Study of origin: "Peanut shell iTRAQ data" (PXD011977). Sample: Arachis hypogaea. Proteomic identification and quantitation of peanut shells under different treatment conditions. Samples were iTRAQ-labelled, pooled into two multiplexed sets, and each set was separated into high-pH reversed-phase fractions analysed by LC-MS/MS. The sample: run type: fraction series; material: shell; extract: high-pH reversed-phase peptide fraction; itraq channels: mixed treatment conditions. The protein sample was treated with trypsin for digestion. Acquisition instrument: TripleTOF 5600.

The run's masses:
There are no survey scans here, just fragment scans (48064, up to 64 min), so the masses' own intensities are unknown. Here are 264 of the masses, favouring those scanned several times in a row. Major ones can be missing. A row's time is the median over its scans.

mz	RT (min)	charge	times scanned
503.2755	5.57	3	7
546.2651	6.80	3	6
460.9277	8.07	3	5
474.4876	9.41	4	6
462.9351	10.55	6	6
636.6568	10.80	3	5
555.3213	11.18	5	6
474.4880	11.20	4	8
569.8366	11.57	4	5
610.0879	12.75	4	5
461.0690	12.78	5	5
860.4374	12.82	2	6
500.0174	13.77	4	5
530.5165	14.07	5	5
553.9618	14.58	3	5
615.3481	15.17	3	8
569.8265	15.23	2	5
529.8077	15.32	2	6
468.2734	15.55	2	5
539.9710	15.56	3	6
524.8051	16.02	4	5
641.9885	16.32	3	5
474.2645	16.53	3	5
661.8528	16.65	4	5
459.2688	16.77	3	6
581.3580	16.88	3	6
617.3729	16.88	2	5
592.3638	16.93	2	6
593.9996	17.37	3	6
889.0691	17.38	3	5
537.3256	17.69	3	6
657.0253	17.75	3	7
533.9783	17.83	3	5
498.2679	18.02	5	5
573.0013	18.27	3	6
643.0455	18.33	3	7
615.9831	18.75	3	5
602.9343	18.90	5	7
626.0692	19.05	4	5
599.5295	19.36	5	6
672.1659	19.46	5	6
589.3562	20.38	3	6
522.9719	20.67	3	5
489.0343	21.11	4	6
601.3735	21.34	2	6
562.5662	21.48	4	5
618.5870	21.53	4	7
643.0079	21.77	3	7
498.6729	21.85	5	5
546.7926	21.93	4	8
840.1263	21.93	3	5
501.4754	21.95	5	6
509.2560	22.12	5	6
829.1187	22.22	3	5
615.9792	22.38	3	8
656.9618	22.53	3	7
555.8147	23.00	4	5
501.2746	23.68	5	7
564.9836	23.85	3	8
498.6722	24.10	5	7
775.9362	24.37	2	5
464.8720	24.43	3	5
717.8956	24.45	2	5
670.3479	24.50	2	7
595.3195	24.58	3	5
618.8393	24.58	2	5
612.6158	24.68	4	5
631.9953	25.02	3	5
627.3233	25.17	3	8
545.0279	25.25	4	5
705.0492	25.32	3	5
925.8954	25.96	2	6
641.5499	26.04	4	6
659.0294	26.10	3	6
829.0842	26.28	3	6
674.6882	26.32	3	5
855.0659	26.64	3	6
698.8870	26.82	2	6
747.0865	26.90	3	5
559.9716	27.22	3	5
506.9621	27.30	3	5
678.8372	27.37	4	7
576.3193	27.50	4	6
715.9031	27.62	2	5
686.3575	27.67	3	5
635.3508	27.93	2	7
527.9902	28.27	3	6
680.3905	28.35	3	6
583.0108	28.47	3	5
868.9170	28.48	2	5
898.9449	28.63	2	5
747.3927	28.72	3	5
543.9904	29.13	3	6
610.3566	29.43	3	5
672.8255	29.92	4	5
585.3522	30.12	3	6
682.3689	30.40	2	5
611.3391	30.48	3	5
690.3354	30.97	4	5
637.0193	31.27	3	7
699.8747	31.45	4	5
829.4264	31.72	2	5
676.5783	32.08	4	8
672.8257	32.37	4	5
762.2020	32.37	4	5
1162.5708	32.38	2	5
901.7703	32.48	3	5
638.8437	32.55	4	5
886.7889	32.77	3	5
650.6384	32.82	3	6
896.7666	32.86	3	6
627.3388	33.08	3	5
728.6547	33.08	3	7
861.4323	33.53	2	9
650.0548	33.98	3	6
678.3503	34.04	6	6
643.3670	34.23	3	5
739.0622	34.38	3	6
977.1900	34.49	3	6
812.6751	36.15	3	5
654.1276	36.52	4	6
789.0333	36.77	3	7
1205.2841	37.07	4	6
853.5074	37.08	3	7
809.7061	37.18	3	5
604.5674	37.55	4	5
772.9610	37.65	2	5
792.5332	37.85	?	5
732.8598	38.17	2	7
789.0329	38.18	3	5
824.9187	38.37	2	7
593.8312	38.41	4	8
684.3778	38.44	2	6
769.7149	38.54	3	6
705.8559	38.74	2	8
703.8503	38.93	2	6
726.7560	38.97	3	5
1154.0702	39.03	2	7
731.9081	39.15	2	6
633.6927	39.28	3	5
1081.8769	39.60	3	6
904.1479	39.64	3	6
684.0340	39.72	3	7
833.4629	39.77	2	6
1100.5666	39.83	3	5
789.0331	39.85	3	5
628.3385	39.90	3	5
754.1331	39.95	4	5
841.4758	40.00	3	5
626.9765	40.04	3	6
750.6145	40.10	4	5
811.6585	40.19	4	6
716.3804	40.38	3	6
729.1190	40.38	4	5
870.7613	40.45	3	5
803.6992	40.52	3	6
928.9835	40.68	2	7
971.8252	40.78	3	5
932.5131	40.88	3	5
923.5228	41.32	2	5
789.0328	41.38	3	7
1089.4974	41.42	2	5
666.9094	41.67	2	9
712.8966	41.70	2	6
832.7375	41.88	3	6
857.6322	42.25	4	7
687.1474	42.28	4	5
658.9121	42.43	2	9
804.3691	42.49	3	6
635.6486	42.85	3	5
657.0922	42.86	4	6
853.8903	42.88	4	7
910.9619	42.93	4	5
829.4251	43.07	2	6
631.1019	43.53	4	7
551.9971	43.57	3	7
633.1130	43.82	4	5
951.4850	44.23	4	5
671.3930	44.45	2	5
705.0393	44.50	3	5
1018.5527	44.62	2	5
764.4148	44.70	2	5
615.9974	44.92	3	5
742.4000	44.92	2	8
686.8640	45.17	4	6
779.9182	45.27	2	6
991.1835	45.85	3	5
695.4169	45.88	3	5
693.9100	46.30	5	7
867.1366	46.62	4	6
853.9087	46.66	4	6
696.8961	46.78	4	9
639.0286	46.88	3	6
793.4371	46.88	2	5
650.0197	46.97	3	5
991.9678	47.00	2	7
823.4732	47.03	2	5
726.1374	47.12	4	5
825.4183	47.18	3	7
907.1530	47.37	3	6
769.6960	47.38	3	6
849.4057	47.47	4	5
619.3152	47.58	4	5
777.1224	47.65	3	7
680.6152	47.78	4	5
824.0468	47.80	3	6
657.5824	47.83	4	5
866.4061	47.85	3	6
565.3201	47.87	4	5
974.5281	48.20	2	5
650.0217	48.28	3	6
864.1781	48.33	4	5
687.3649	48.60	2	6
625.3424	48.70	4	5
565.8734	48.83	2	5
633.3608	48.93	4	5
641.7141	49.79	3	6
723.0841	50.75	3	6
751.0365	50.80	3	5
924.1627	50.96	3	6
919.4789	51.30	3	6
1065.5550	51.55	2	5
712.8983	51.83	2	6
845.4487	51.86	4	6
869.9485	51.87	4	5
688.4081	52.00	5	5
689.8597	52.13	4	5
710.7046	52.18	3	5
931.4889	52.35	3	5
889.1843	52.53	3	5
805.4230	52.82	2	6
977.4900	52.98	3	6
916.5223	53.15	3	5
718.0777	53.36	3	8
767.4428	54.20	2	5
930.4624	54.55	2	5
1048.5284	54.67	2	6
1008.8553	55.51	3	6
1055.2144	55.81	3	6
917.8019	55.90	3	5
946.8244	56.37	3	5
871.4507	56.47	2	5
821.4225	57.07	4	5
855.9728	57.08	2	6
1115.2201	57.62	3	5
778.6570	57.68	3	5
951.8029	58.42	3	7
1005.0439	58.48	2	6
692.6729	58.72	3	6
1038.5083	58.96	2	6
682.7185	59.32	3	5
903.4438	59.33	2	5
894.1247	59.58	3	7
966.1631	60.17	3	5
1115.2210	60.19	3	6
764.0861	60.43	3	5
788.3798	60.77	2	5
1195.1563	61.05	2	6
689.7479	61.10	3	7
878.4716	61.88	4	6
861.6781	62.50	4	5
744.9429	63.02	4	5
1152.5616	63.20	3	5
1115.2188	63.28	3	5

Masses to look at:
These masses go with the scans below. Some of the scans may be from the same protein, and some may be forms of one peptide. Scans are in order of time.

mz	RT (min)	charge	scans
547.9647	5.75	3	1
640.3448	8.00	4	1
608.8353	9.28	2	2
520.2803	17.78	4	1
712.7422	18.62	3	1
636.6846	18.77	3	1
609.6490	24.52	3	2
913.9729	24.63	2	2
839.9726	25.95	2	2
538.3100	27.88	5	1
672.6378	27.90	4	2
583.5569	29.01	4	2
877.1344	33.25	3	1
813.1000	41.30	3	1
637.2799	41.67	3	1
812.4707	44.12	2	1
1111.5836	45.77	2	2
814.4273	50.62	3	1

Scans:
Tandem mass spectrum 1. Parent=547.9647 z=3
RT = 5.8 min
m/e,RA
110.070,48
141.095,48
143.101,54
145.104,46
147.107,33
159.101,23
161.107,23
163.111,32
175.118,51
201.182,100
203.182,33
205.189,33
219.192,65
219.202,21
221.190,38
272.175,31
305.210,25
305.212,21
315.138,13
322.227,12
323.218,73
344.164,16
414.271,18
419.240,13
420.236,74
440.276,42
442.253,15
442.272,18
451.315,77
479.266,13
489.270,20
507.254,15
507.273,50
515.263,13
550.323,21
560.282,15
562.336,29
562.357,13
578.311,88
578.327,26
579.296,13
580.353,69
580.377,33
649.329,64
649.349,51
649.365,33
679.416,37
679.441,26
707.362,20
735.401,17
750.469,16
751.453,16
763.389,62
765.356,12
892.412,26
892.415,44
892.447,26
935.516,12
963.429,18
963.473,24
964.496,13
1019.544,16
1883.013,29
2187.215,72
Likeliest peptide: [iTRAQ8plex]-DSAANEAVEK[iTRAQ8plex]
P(correct): 0.99
Source protein: Hyaluronan/mRNA-binding protein domain-containing protein (Ahy_A09g045974, A0A445BNJ1)
Peak annotations:
578.311  b(3)
451.315  y(1)
420.236  b(1)
580.353  y(2)
763.389  b(5)
649.349  b(4)
507.273  b(2)
679.441  y(3)
892.447  b(6)
963.473  b(7)
305.212  whole tag
550.323  a(3)
489.270  b(2)-H2O
735.401  a(5)
750.469  y(4)
562.357  y(2)-H2O

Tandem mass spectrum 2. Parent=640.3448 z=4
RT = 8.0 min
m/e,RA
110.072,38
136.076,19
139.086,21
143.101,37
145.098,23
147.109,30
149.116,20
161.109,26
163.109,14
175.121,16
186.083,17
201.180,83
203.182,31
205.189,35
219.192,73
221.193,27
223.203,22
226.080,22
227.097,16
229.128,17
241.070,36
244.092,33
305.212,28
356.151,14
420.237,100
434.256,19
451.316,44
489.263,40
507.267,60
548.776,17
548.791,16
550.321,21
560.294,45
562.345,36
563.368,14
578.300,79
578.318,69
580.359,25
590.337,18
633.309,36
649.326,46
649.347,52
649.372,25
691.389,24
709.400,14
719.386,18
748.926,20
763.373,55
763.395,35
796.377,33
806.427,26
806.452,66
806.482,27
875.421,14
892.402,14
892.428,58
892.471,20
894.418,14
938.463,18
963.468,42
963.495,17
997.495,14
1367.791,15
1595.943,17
Against scan 1, this peptide measures about 916.48 Da heavier. The peaks in common include scan 1's b(2), b(3), b(4), b(5), b(6), b(7), y(1) and y(2).
Likeliest peptide: [iTRAQ8plex]-DSAANEAVEK[iTRAQ8plex]EPEEK[iTRAQ8plex]
P(correct): 0.99
Source protein: Hyaluronan/mRNA-binding protein domain-containing protein (Ahy_A09g045974, A0A445BNJ1)
Peak annotations:
420.237  b(1)
578.300  b(3)
806.452  y(4)
507.267  b(2)
892.428  b(6)
649.347  b(4)
560.294  b(3)-H2O
451.316  y(1)
963.468  b(7)
489.263  b(2)-H2O
562.345  y(2)-H2O
763.395  b(5)
305.212  whole tag
580.359  y(2)
691.389  y(3)-H2O
748.926  y(7) 2+
1367.791  y(6)
709.400  y(3)

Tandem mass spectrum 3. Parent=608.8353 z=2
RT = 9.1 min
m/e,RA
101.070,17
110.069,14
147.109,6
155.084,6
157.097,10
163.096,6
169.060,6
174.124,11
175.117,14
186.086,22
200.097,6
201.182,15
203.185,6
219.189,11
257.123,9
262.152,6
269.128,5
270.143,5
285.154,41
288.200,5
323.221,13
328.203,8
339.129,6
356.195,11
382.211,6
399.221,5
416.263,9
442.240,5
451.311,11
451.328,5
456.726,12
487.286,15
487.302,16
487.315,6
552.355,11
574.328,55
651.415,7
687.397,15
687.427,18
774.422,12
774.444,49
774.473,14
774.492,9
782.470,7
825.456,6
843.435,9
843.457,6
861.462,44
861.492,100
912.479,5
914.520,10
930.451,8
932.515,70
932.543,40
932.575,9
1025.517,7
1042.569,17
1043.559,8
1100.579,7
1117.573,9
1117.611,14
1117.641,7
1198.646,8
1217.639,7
Likeliest peptide: VGQASSLSAQIR
P(correct): 0.99
Source protein: Outer envelope pore protein (Ahy_A08g037776, A0A445BRU6)
Peak annotations:
861.492  y(8)
932.515  y(9)
574.328  y(5)
774.444  y(7)
285.154  b(3)
186.086  int. GQ
687.427  y(6)
101.070  Q immonium
1042.569  b(11)
487.302  y(4)
1117.611  y(11)
175.117  y(1)
356.195  b(4)
157.097  b(2)
914.520  y(9)-H2O
257.123  int. GQA
416.263  y(3)
1043.559  y(10)-NH3
1025.517  b(11)-NH3
1100.579  y(11)-NH3
843.457  y(8)-H2O
288.200  y(2)

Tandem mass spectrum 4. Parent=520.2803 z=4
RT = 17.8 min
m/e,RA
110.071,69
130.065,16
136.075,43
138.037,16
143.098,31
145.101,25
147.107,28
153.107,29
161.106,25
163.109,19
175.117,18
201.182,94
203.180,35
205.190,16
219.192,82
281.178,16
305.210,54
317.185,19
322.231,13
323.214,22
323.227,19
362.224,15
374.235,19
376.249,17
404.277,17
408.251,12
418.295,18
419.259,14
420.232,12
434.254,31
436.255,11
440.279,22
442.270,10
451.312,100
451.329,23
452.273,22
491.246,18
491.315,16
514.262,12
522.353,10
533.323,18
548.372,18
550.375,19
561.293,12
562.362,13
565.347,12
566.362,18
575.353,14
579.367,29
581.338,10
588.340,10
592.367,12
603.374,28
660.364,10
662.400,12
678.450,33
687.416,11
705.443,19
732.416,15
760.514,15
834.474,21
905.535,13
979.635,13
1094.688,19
Likeliest peptide: unknown

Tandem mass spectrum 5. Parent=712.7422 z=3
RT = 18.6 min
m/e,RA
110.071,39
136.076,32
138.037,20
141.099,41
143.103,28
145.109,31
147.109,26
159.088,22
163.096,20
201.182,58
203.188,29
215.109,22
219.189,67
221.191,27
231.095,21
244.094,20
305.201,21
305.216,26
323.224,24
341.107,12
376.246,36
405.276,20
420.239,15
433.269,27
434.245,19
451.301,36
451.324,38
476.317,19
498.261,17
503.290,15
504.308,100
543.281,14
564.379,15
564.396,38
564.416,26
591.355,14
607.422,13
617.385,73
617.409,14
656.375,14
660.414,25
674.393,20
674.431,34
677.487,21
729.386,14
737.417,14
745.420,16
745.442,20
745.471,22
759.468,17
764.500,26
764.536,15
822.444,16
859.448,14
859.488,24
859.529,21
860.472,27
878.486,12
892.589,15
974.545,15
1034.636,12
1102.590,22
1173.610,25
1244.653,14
Likeliest peptide: [iTRAQ8plex]-AGAIGAN[Deamidated]NQAAQSILK[iTRAQ8plex]
P(correct): 0.55
Also possible: [iTRAQ8plex]-AGAIGANN[Deamidated]QAAQSILK[iTRAQ8plex] - 0.25; [iTRAQ8plex]-AGAIGANNQ[Deamidated]AAQSILK[iTRAQ8plex] - 0.20
Source protein: Proteasome alpha-type subunits domain-containing protein (Ahy_B02g061349, A0A445AKS9)
Peak annotations (best match):
504.308  b(3)
617.385  b(4)
564.396  y(2)
451.324  y(1)
376.246  b(1)
433.269  b(2)
860.472  b(7)
764.500  y(4)
1173.610  b(10)
1102.590  b(9)
677.487  y(3)
745.442  b(6)
405.276  a(2)
476.317  a(3)
892.589  y(5)
1244.653  b(11)
1034.636  y(7)

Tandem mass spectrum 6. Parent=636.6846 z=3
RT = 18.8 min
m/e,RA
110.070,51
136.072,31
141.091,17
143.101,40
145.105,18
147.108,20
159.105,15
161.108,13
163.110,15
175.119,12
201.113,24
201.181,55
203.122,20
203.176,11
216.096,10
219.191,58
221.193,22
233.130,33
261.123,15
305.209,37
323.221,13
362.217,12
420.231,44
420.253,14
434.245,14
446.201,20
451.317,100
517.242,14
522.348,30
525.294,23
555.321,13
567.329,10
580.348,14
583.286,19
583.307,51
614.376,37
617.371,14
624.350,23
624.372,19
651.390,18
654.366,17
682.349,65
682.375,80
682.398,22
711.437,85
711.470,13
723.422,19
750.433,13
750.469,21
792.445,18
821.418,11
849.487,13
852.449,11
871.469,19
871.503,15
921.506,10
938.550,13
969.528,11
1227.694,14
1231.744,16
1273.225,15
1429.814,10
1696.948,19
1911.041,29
Likeliest peptide: [iTRAQ8plex]-GYVVSQVGYAEK[iTRAQ8plex]
P(correct): 0.90
Source protein: PX domain-containing protein (Ahy_A07g032525, A0A445C702)
Peak annotations:
451.317  y(1)
305.209  whole tag
136.072  Y immonium
525.294  b(2)
624.372  b(3)
871.469  y(5)
723.422  b(4)
651.390  y(3)
792.445  b(5)-H2O
580.348  y(2)
921.506  b(6)-NH3

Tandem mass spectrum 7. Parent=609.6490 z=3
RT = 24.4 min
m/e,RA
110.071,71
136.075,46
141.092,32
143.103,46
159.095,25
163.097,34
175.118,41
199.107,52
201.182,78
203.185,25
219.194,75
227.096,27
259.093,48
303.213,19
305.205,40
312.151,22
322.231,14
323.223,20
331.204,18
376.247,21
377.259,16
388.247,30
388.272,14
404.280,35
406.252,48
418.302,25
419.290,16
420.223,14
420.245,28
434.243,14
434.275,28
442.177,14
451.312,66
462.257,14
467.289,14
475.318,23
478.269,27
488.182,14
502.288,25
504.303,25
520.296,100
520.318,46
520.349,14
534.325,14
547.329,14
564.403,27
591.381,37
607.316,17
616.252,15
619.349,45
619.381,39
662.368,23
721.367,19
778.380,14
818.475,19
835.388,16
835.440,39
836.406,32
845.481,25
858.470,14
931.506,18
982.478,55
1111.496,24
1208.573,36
Likeliest peptide: [iTRAQ8plex]-TNVPEFGGNEFGVR
P(correct): 0.99
Source protein: PX domain-containing protein (Ahy_A07g032525, A0A445C702)
Peak annotations:
520.296  b(2)
982.478  y(9)
175.118  y(1)
619.381  b(3)
591.381  a(3)
1208.573  y(11)
478.269  y(4)
502.288  b(2)-H2O
845.481  b(5)
1111.496  y(10)
721.367  y(6)
331.204  y(3)
607.316  y(5)
778.380  y(7)

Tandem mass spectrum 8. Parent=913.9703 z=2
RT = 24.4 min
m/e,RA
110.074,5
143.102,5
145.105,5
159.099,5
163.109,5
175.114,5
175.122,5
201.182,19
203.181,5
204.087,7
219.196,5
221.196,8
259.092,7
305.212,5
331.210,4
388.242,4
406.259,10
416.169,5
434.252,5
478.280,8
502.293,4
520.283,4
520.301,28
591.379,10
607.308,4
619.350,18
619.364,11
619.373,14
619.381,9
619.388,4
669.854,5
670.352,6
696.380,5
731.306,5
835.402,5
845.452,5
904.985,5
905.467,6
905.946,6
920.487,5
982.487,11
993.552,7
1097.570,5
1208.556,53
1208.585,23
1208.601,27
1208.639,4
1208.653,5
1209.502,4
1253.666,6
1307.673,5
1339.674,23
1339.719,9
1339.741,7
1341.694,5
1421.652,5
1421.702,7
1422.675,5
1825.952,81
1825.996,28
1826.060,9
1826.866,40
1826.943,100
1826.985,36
Same neutral mass as scan 7, at another charge and at about the same time. Recurring here: that scan's b(2), b(3), y(1), y(3), y(4), y(5), y(9) and y(11).
Likeliest peptide: [iTRAQ8plex]-TNVPEFGGNEFGVR
P(correct): 0.99
Source protein: PX domain-containing protein (Ahy_A07g032525, A0A445C702)
Peak annotations:
1826.943  precursor
1208.556  y(11)
520.301  b(2)
619.373  b(3)
982.487  y(9)
591.379  a(3)
406.259  b(1)
478.280  y(4)
1421.702  y(13)
905.467  precursor-NH3 2+
835.402  y(8)
305.212  whole tag
175.122  y(1)
845.452  b(5)
502.293  b(2)-H2O
331.210  y(3)
607.308  y(5)

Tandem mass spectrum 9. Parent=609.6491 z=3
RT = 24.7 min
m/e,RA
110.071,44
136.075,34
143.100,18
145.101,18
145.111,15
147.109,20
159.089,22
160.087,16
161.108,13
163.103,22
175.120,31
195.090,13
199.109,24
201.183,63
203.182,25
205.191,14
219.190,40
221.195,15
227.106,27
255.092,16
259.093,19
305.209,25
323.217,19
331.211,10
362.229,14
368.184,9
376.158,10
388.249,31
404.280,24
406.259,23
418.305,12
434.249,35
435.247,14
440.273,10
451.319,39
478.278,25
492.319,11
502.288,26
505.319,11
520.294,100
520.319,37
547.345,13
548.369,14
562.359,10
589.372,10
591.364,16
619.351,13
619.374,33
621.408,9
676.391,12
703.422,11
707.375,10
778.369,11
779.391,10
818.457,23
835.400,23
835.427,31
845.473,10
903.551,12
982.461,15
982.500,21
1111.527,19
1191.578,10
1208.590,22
Same precursor as scan 7 and at about the same time. Recurring here: scan 7's b(2), b(3), b(5), y(1), y(3), y(4), y(9) and y(11).
Likeliest peptide: [iTRAQ8plex]-TNVPEFGGNEFGVR
P(correct): 0.99
Source protein: PX domain-containing protein (Ahy_A07g032525, A0A445C702)
Peak annotations:
520.294  b(2)
619.374  b(3)
175.120  y(1)
502.288  b(2)-H2O
478.278  y(4)
406.259  b(1)
835.400  y(8)
1208.590  y(11)
1111.527  y(10)
982.461  y(9)
331.211  y(3)
845.473  b(5)

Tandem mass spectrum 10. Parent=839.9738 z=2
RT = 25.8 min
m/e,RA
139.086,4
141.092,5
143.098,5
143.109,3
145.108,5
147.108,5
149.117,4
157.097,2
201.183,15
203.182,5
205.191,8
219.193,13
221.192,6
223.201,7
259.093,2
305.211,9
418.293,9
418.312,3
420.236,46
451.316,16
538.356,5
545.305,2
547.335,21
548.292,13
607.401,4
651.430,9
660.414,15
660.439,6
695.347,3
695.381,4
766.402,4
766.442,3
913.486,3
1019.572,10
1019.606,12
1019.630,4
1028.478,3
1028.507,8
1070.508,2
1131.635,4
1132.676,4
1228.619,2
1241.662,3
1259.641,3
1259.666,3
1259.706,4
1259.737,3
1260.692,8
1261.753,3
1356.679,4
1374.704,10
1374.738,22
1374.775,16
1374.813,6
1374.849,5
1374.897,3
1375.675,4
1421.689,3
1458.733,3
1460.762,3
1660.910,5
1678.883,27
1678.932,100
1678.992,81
Likeliest peptide: [iTRAQ8plex]-N[Deamidated]QFAFDLSK[iTRAQ8plex]
P(correct): 0.90
Source protein: Leucine-rich repeat-containing N-terminal plant-type domain-containing protein (Ahy_A06g026677, A0A445CLA4)
Peak annotations:
1678.932  precursor
420.236  b(1)
451.316  y(1)
548.292  b(2)
305.211  whole tag
651.430  y(3)
1028.507  b(6)
538.356  y(2)
766.402  b(4)
1259.706  y(8)
1131.635  y(7)
913.486  b(5)
1241.662  y(8)-H2O
1228.619  b(8)

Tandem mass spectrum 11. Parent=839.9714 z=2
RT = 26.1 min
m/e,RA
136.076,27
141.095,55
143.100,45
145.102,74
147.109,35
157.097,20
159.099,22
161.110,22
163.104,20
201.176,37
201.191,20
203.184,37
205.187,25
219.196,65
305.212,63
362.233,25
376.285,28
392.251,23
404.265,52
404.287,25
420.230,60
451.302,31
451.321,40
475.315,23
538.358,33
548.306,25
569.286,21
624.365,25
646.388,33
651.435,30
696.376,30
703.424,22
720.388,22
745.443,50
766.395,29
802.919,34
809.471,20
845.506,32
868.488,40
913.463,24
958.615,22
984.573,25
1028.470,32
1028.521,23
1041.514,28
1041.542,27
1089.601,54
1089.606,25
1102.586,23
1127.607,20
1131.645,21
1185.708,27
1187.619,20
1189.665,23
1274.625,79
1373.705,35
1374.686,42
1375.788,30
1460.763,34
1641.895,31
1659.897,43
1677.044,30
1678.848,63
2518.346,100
Likeliest peptide: [iTRAQ8plex]-N[Deamidated]QFAFDLSK[iTRAQ8plex]
P(correct): 0.50
Also possible: [iTRAQ8plex]-NQ[Deamidated]FAFDLSK[iTRAQ8plex] - 0.35; something unlisted - 0.15
Source protein: Leucine-rich repeat-containing N-terminal plant-type domain-containing protein (Ahy_A06g026677, A0A445CLA4)
Peak annotations (best match):
305.212  whole tag
451.321  y(1)
538.358  y(2)
651.435  y(3)
766.395  b(4)
984.573  y(6)
548.306  b(2)
913.463  b(5)
1028.521  b(6)
392.251  a(1)
1131.645  y(7)

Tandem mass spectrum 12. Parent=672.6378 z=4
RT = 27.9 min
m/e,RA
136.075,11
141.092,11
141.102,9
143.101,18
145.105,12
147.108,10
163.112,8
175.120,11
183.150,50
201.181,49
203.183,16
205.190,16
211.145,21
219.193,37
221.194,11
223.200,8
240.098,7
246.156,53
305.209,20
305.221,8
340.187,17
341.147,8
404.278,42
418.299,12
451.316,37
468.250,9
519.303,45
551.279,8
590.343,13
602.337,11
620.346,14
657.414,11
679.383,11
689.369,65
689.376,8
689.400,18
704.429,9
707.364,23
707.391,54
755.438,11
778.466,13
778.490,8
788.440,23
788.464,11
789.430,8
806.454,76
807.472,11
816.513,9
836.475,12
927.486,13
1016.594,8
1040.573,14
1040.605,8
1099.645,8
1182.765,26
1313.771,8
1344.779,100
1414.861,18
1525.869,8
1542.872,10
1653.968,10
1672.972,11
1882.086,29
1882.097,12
Likeliest peptide: [iTRAQ8plex]-VDTSVPIEQTMGELK[iTRAQ8plex]K[iTRAQ8plex]
P(correct): 0.99
Source protein: NADP-dependent oxidoreductase domain-containing protein (Ahy_A06g027506, A0A445CNX1)
Peak annotations:
806.454  b(5)
707.391  b(4)
519.303  b(2)
404.278  b(1)
451.316  y(1)
1182.765  y(5)
788.440  b(5)-H2O
1414.861  y(7)
340.187  int. PIE
620.346  b(3)
836.475  y(9) 2+
1882.097  y(11)
657.414  y(6) 2+
602.337  b(3)-H2O
1653.968  y(9)-H2O
689.376  b(4)-H2O
1016.594  b(7)
1525.869  y(8)-NH3
Looks chimeric with: [iTRAQ8plex]-LGDIIPADAR (2+, m/z 672.89): y(1) 175.120, y(2) 246.156, b(3) 590.343, y(7) 755.438, b(5) 816.513, y(9) 927.486

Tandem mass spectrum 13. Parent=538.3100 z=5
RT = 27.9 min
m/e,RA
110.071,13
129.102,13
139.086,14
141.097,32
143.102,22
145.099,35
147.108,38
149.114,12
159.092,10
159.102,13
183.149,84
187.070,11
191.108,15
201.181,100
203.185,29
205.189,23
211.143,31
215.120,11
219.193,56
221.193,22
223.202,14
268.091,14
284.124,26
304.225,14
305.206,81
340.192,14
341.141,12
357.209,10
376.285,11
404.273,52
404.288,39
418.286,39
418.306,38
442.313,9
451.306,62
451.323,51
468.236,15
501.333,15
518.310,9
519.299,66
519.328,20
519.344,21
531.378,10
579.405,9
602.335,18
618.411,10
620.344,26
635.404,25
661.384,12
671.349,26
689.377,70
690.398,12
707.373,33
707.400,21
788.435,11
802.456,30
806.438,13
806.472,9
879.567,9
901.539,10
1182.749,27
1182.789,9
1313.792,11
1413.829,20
The same neutral mass as scan 12, in a different charge state and at about the same time. Recurring here: scan 12's b(1), b(2), b(3), b(4), b(5), y(1) and y(5).
Likeliest peptide: [iTRAQ8plex]-VDTSVPIEQTMGELK[iTRAQ8plex]K[iTRAQ8plex]
P(correct): 0.99
Source protein: NADP-dependent oxidoreductase domain-containing protein (Ahy_A06g027506, A0A445CNX1)
Peak annotations:
689.377  b(4)-H2O
519.299  b(2)
451.323  y(1)
404.288  b(1)
1182.749  y(5)
620.344  b(3)
707.400  b(4)
602.335  b(3)-H2O
806.438  b(5)
1313.792  y(6)
376.285  a(1)
788.435  b(5)-H2O
442.313  y(2) 2+

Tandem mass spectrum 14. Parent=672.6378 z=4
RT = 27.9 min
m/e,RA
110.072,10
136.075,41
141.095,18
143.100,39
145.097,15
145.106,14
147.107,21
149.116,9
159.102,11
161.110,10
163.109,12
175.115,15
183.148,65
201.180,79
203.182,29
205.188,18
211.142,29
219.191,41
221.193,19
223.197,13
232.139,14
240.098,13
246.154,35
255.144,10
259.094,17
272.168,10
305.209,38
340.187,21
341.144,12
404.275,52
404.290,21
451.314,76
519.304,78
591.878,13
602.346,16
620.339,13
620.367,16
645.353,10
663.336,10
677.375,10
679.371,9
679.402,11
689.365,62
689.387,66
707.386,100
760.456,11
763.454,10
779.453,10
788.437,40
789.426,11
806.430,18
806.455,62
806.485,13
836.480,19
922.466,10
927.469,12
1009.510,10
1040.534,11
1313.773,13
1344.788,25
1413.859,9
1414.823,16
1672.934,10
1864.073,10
The same precursor as scan 12 and at about the same time. The peaks in common include scan 12's b(1), b(2), b(4), b(5), y(1) and y(9) 2+.
Likeliest peptide: [iTRAQ8plex]-VDTSVPIEQTMGELK[iTRAQ8plex]K[iTRAQ8plex]
P(correct): 0.99
Source protein: NADP-dependent oxidoreductase domain-containing protein (Ahy_A06g027506, A0A445CNX1)
Peak annotations:
707.386  b(4)
519.304  b(2)
451.314  y(1)
689.387  b(4)-H2O
806.455  b(5)
404.275  b(1)
788.437  b(5)-H2O
305.209  whole tag
340.187  int. PIE
836.480  y(9) 2+
620.367  b(3)
602.346  b(3)-H2O
591.878  y(5) 2+
1864.073  y(11)-H2O
763.454  y(8)-NH3 2+

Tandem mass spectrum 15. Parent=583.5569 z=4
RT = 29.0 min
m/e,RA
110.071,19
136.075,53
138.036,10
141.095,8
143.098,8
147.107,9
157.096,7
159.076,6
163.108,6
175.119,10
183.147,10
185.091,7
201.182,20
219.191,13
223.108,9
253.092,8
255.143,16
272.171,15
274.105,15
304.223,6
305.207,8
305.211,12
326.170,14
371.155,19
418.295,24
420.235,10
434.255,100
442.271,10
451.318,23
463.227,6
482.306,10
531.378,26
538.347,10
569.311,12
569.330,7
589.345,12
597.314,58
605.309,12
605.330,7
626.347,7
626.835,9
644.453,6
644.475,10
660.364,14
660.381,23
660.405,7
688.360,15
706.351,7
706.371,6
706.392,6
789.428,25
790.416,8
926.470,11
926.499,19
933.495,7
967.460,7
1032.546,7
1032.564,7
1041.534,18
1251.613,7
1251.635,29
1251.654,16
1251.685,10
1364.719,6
Likeliest peptide: [iTRAQ8plex]-EYPSADIPLDHEAFAVPR
P(correct): 0.99
Source protein: Purple acid phosphatase (Ahy_A01g001269, A0A445EMV2)
Peak annotations:
434.255  b(1)
597.314  b(2)
136.075  Y immonium
789.428  y(7)
660.381  y(6)
110.071  H immonium
371.155  int. PSAD
1251.654  y(11)
255.143  y(2)-NH3
272.171  y(2)
274.105  int. SAD
326.170  int. DIP
305.211  whole tag
589.345  y(5)
926.470  y(8)
175.119  y(1)
442.271  y(4)
253.092  int. DH
569.330  a(2)
967.460  b(6)
157.096  int. PS-CO
185.091  int. PS
1364.719  y(12)
463.227  int. PLDH
159.076  int. SA

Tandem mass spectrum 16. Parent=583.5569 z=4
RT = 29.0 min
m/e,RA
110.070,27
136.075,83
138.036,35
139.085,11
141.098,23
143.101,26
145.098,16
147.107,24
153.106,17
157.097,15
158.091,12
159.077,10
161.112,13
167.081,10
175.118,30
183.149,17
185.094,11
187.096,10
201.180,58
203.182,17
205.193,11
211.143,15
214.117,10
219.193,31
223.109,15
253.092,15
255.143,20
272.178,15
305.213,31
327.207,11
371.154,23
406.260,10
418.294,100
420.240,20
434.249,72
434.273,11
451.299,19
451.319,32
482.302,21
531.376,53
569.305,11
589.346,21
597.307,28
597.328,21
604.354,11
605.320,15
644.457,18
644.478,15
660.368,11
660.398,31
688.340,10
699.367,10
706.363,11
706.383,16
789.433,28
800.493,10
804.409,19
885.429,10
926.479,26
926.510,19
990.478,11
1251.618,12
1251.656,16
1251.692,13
The same precursor as scan 15 and at about the same time. Shared peaks include that scan's b(1), b(2), y(1), y(5), y(7), y(8) and y(11).
Likeliest peptide: [iTRAQ8plex]-EYPSADIPLDHEAFAVPR
P(correct): 0.70
Also possible: something unlisted - 0.30
Source protein: Purple acid phosphatase (Ahy_A01g001269, A0A445EMV2), if the peptide is right
Peak annotations:
136.075  Y immonium
434.249  b(1)
305.213  whole tag
175.118  y(1)
789.433  y(7)
110.070  H immonium
926.479  y(8)
371.154  int. PSAD
589.346  y(5)
597.328  b(2)
255.143  y(2)-NH3
1251.656  y(11)
158.091  y(1)-NH3
406.260  a(1)

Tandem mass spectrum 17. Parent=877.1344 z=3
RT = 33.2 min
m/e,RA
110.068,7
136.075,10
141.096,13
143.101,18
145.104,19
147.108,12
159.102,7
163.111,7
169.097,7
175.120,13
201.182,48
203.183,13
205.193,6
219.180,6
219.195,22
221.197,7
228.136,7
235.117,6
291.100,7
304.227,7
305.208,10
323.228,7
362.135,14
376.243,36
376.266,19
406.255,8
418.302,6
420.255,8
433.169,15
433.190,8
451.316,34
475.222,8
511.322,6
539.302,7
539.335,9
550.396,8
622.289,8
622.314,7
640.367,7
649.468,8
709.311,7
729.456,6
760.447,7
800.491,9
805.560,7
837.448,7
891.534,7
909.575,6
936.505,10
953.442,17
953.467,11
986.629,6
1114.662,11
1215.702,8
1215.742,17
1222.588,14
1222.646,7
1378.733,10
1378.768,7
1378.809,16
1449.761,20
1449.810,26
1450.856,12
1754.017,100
Likeliest peptide: [iTRAQ8plex]-DSDSPFPTAPGYDVAGVVVK[iTRAQ8plex]
P(correct): 0.90
Source protein: Enoyl reductase (ER) domain-containing protein (Ahy_A05g022557, A0A445D0V9)
Peak annotations:
451.316  y(1)
953.442  b(6)
1222.588  b(9)
136.075  Y immonium
649.468  y(3)
622.289  b(3)
550.396  y(2)
805.560  y(5)
Looks chimeric with: [iTRAQ8plex]-AYTQSVATLNLLR (2+, m/z 877.51): y(1) 175.120, y(6) 729.456, y(10) 1114.662, y(11) 1215.702, y(12) 1378.768

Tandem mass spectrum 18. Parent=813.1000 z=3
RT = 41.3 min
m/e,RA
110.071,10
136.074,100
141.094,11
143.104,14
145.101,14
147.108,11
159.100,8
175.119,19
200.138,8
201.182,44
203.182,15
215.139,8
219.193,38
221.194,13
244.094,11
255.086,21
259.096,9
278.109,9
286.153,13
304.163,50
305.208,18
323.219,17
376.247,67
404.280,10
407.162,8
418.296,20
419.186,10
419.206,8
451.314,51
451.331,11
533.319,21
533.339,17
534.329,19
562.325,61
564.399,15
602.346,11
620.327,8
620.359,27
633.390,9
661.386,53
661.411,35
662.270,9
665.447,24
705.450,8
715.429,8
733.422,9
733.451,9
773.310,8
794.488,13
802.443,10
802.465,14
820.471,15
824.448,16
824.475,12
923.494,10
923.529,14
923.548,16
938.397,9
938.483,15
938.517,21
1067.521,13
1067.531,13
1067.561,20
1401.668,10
Likeliest peptide: [iTRAQ8plex]-AWVYNEYGNIEETLK[iTRAQ8plex]
P(correct): 0.99
Source protein: Enoyl reductase (ER) domain-containing protein (Ahy_A05g022557, A0A445D0V9)
Peak annotations:
136.074  Y immonium
376.247  b(1)
562.325  b(2)
661.386  b(3)
451.314  y(1)
665.447  y(3)
534.329  a(2)
824.448  b(4)
564.399  y(2)
938.483  y(13) 2+
923.529  y(5)
286.153  int. WV
794.488  y(4)
1067.531  b(6)
1401.668  b(9)
215.139  int. TL

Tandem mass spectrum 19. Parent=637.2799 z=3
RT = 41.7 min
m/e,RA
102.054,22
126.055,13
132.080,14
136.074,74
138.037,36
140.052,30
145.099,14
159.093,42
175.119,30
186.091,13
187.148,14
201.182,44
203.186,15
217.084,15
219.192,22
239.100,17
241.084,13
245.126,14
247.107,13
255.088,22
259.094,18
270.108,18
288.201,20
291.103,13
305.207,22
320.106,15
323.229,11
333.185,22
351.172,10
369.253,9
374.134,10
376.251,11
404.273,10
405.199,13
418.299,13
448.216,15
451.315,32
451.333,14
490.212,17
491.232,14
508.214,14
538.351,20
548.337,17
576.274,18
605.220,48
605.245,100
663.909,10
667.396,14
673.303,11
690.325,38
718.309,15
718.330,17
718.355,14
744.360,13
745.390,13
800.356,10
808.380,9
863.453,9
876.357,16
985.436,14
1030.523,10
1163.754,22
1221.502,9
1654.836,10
Likeliest peptide: unassigned

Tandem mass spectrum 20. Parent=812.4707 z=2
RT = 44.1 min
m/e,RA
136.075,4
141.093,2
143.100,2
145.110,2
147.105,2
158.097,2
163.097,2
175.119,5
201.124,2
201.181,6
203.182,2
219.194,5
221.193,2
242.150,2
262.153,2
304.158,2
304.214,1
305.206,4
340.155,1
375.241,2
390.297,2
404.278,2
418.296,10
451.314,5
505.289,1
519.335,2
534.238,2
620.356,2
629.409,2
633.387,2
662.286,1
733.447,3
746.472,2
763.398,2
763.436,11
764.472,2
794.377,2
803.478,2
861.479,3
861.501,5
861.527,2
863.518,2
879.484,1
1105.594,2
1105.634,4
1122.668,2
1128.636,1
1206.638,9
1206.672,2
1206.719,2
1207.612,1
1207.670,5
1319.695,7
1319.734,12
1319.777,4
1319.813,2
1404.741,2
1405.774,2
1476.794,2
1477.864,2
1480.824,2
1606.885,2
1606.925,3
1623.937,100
Likeliest peptide: [iTRAQ8plex]-LTNLN[Deamidated]FLQISR
P(correct): 0.99
Source protein: Leucine-rich repeat-containing N-terminal plant-type domain-containing protein (Ahy_A06g026677, A0A445CLA4)
Peak annotations:
1623.937  precursor
763.436  y(6)
418.296  b(1)
1206.638  y(10)
175.119  y(1)
861.501  b(5)
1105.594  y(9)
375.241  y(3)
262.153  y(2)
746.472  b(4)
519.335  b(2)
390.297  a(1)
633.387  b(3)
803.478  precursor-H2O 2+

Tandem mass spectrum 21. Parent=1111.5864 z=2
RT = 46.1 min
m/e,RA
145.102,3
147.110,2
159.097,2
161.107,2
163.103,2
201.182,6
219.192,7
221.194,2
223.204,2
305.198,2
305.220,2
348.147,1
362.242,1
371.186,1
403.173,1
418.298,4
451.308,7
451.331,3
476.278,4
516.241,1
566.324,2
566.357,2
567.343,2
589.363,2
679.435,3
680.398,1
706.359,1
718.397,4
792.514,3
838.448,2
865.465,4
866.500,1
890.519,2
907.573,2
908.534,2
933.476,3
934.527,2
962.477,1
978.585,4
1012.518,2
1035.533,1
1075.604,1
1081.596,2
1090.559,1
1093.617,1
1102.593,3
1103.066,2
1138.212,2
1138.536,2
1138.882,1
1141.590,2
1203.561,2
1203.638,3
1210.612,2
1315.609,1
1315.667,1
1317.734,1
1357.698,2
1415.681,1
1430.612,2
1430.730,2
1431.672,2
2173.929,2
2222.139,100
Likeliest peptide: not identified

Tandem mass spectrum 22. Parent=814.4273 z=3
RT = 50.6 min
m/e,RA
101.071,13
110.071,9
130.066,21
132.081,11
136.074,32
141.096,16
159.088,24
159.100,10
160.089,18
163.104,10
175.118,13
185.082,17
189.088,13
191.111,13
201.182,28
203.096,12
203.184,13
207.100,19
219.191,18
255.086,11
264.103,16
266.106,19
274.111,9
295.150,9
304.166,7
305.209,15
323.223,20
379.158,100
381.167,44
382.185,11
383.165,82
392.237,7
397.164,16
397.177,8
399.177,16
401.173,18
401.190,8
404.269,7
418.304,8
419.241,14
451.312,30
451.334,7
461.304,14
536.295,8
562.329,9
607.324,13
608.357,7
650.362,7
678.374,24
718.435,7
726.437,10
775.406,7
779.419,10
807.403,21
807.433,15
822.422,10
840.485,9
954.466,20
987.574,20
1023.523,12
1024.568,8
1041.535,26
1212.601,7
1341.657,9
Likeliest peptide: [iTRAQ8plex]-SSGAAEFSWNIFNFQK[iTRAQ8plex]
P(correct): 0.99
Source protein: Outer envelope pore protein (Ahy_A08g037776, A0A445BRU6)
Peak annotations:
451.312  y(1)
1041.535  b(8)
159.088  W immonium
678.374  b(5)
807.403  b(6)
987.574  y(5)
954.466  b(7)
305.209  whole tag
607.324  b(4)
101.071  Q immonium
1023.523  b(8)-H2O
726.437  y(3)
779.419  a(6)
840.485  y(4)
1341.657  b(10)
536.295  b(3)
392.237  b(1)

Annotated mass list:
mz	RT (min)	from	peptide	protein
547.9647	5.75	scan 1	[iTRAQ8plex]-DSAANEAVEK[iTRAQ8plex]	Hyaluronan/mRNA-binding protein domain-containing protein (A0A445BNJ1)
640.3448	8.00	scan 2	[iTRAQ8plex]-DSAANEAVEK[iTRAQ8plex]EPEEK[iTRAQ8plex]	Hyaluronan/mRNA-binding protein domain-containing protein (A0A445BNJ1)
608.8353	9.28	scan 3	VGQASSLSAQIR	Outer envelope pore protein (A0A445BRU6)
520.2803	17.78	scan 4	unknown	-
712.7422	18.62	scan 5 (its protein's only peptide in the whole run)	[iTRAQ8plex]-AGAIGAN[Deamidated]NQAAQSILK[iTRAQ8plex] (site uncertain)	Proteasome alpha-type subunits domain-containing protein (A0A445AKS9) (rests on one peptide)
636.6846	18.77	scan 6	[iTRAQ8plex]-GYVVSQVGYAEK[iTRAQ8plex]	PX domain-containing protein (A0A445C702)
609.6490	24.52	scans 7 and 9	[iTRAQ8plex]-TNVPEFGGNEFGVR	PX domain-containing protein (A0A445C702)
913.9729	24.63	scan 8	[iTRAQ8plex]-TNVPEFGGNEFGVR	PX domain-containing protein (A0A445C702)
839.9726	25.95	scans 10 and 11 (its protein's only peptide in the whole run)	[iTRAQ8plex]-N[Deamidated]QFAFDLSK[iTRAQ8plex]	Leucine-rich repeat-containing N-terminal plant-type domain-containing protein (A0A445CLA4) (rests on one peptide)
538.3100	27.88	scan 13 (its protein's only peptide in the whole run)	[iTRAQ8plex]-VDTSVPIEQTMGELK[iTRAQ8plex]K[iTRAQ8plex]	NADP-dependent oxidoreductase domain-containing protein (A0A445CNX1) (rests on one peptide)
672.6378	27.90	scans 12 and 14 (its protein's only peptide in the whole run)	[iTRAQ8plex]-VDTSVPIEQTMGELK[iTRAQ8plex]K[iTRAQ8plex]	NADP-dependent oxidoreductase domain-containing protein (A0A445CNX1) (rests on one peptide)
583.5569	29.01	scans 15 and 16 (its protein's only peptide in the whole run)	[iTRAQ8plex]-EYPSADIPLDHEAFAVPR	Purple acid phosphatase (A0A445EMV2) (rests on one peptide)
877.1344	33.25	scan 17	[iTRAQ8plex]-DSDSPFPTAPGYDVAGVVVK[iTRAQ8plex]	Enoyl reductase (ER) domain-containing protein (A0A445D0V9)
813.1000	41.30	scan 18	[iTRAQ8plex]-AWVYNEYGNIEETLK[iTRAQ8plex]	Enoyl reductase (ER) domain-containing protein (A0A445D0V9)
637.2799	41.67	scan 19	unknown	-
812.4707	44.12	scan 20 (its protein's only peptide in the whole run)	[iTRAQ8plex]-LTNLN[Deamidated]FLQISR	Leucine-rich repeat-containing N-terminal plant-type domain-containing protein (A0A445CLA4) (rests on one peptide)
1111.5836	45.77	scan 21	unknown	-
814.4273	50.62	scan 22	[iTRAQ8plex]-SSGAAEFSWNIFNFQK[iTRAQ8plex]	Outer envelope pore protein (A0A445BRU6)

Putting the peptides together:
- Scans 1 and 2: 2 peptides of Hyaluronan/mRNA-binding protein domain-containing protein (Ahy_A09g045974, A0A445BNJ1). These scans cover residues 223-237 of its 365 residues.
- Scans 3 and 22: 2 peptides of Outer envelope pore protein (Ahy_A08g037776, A0A445BRU6). These scans cover residues 40-51 and 110-125 of its 167 residues.
- Scans 6, 7, 8 and 9: 2 peptides of PX domain-containing protein (Ahy_A07g032525, A0A445C702). These scans cover residues 162-175 and 527-538 of its 558 residues.
- Scans 10, 11 and 20: 2 peptides of Leucine-rich repeat-containing N-terminal plant-type domain-containing protein (Ahy_A06g026677, A0A445CLA4). These scans cover residues 122-132 and 252-260 of its 335 residues.
- Scans 17 and 18: 2 peptides of Enoyl reductase (ER) domain-containing protein (Ahy_A05g022557, A0A445D0V9). These scans cover residues 344-358 and 396-415 of its 638 residues.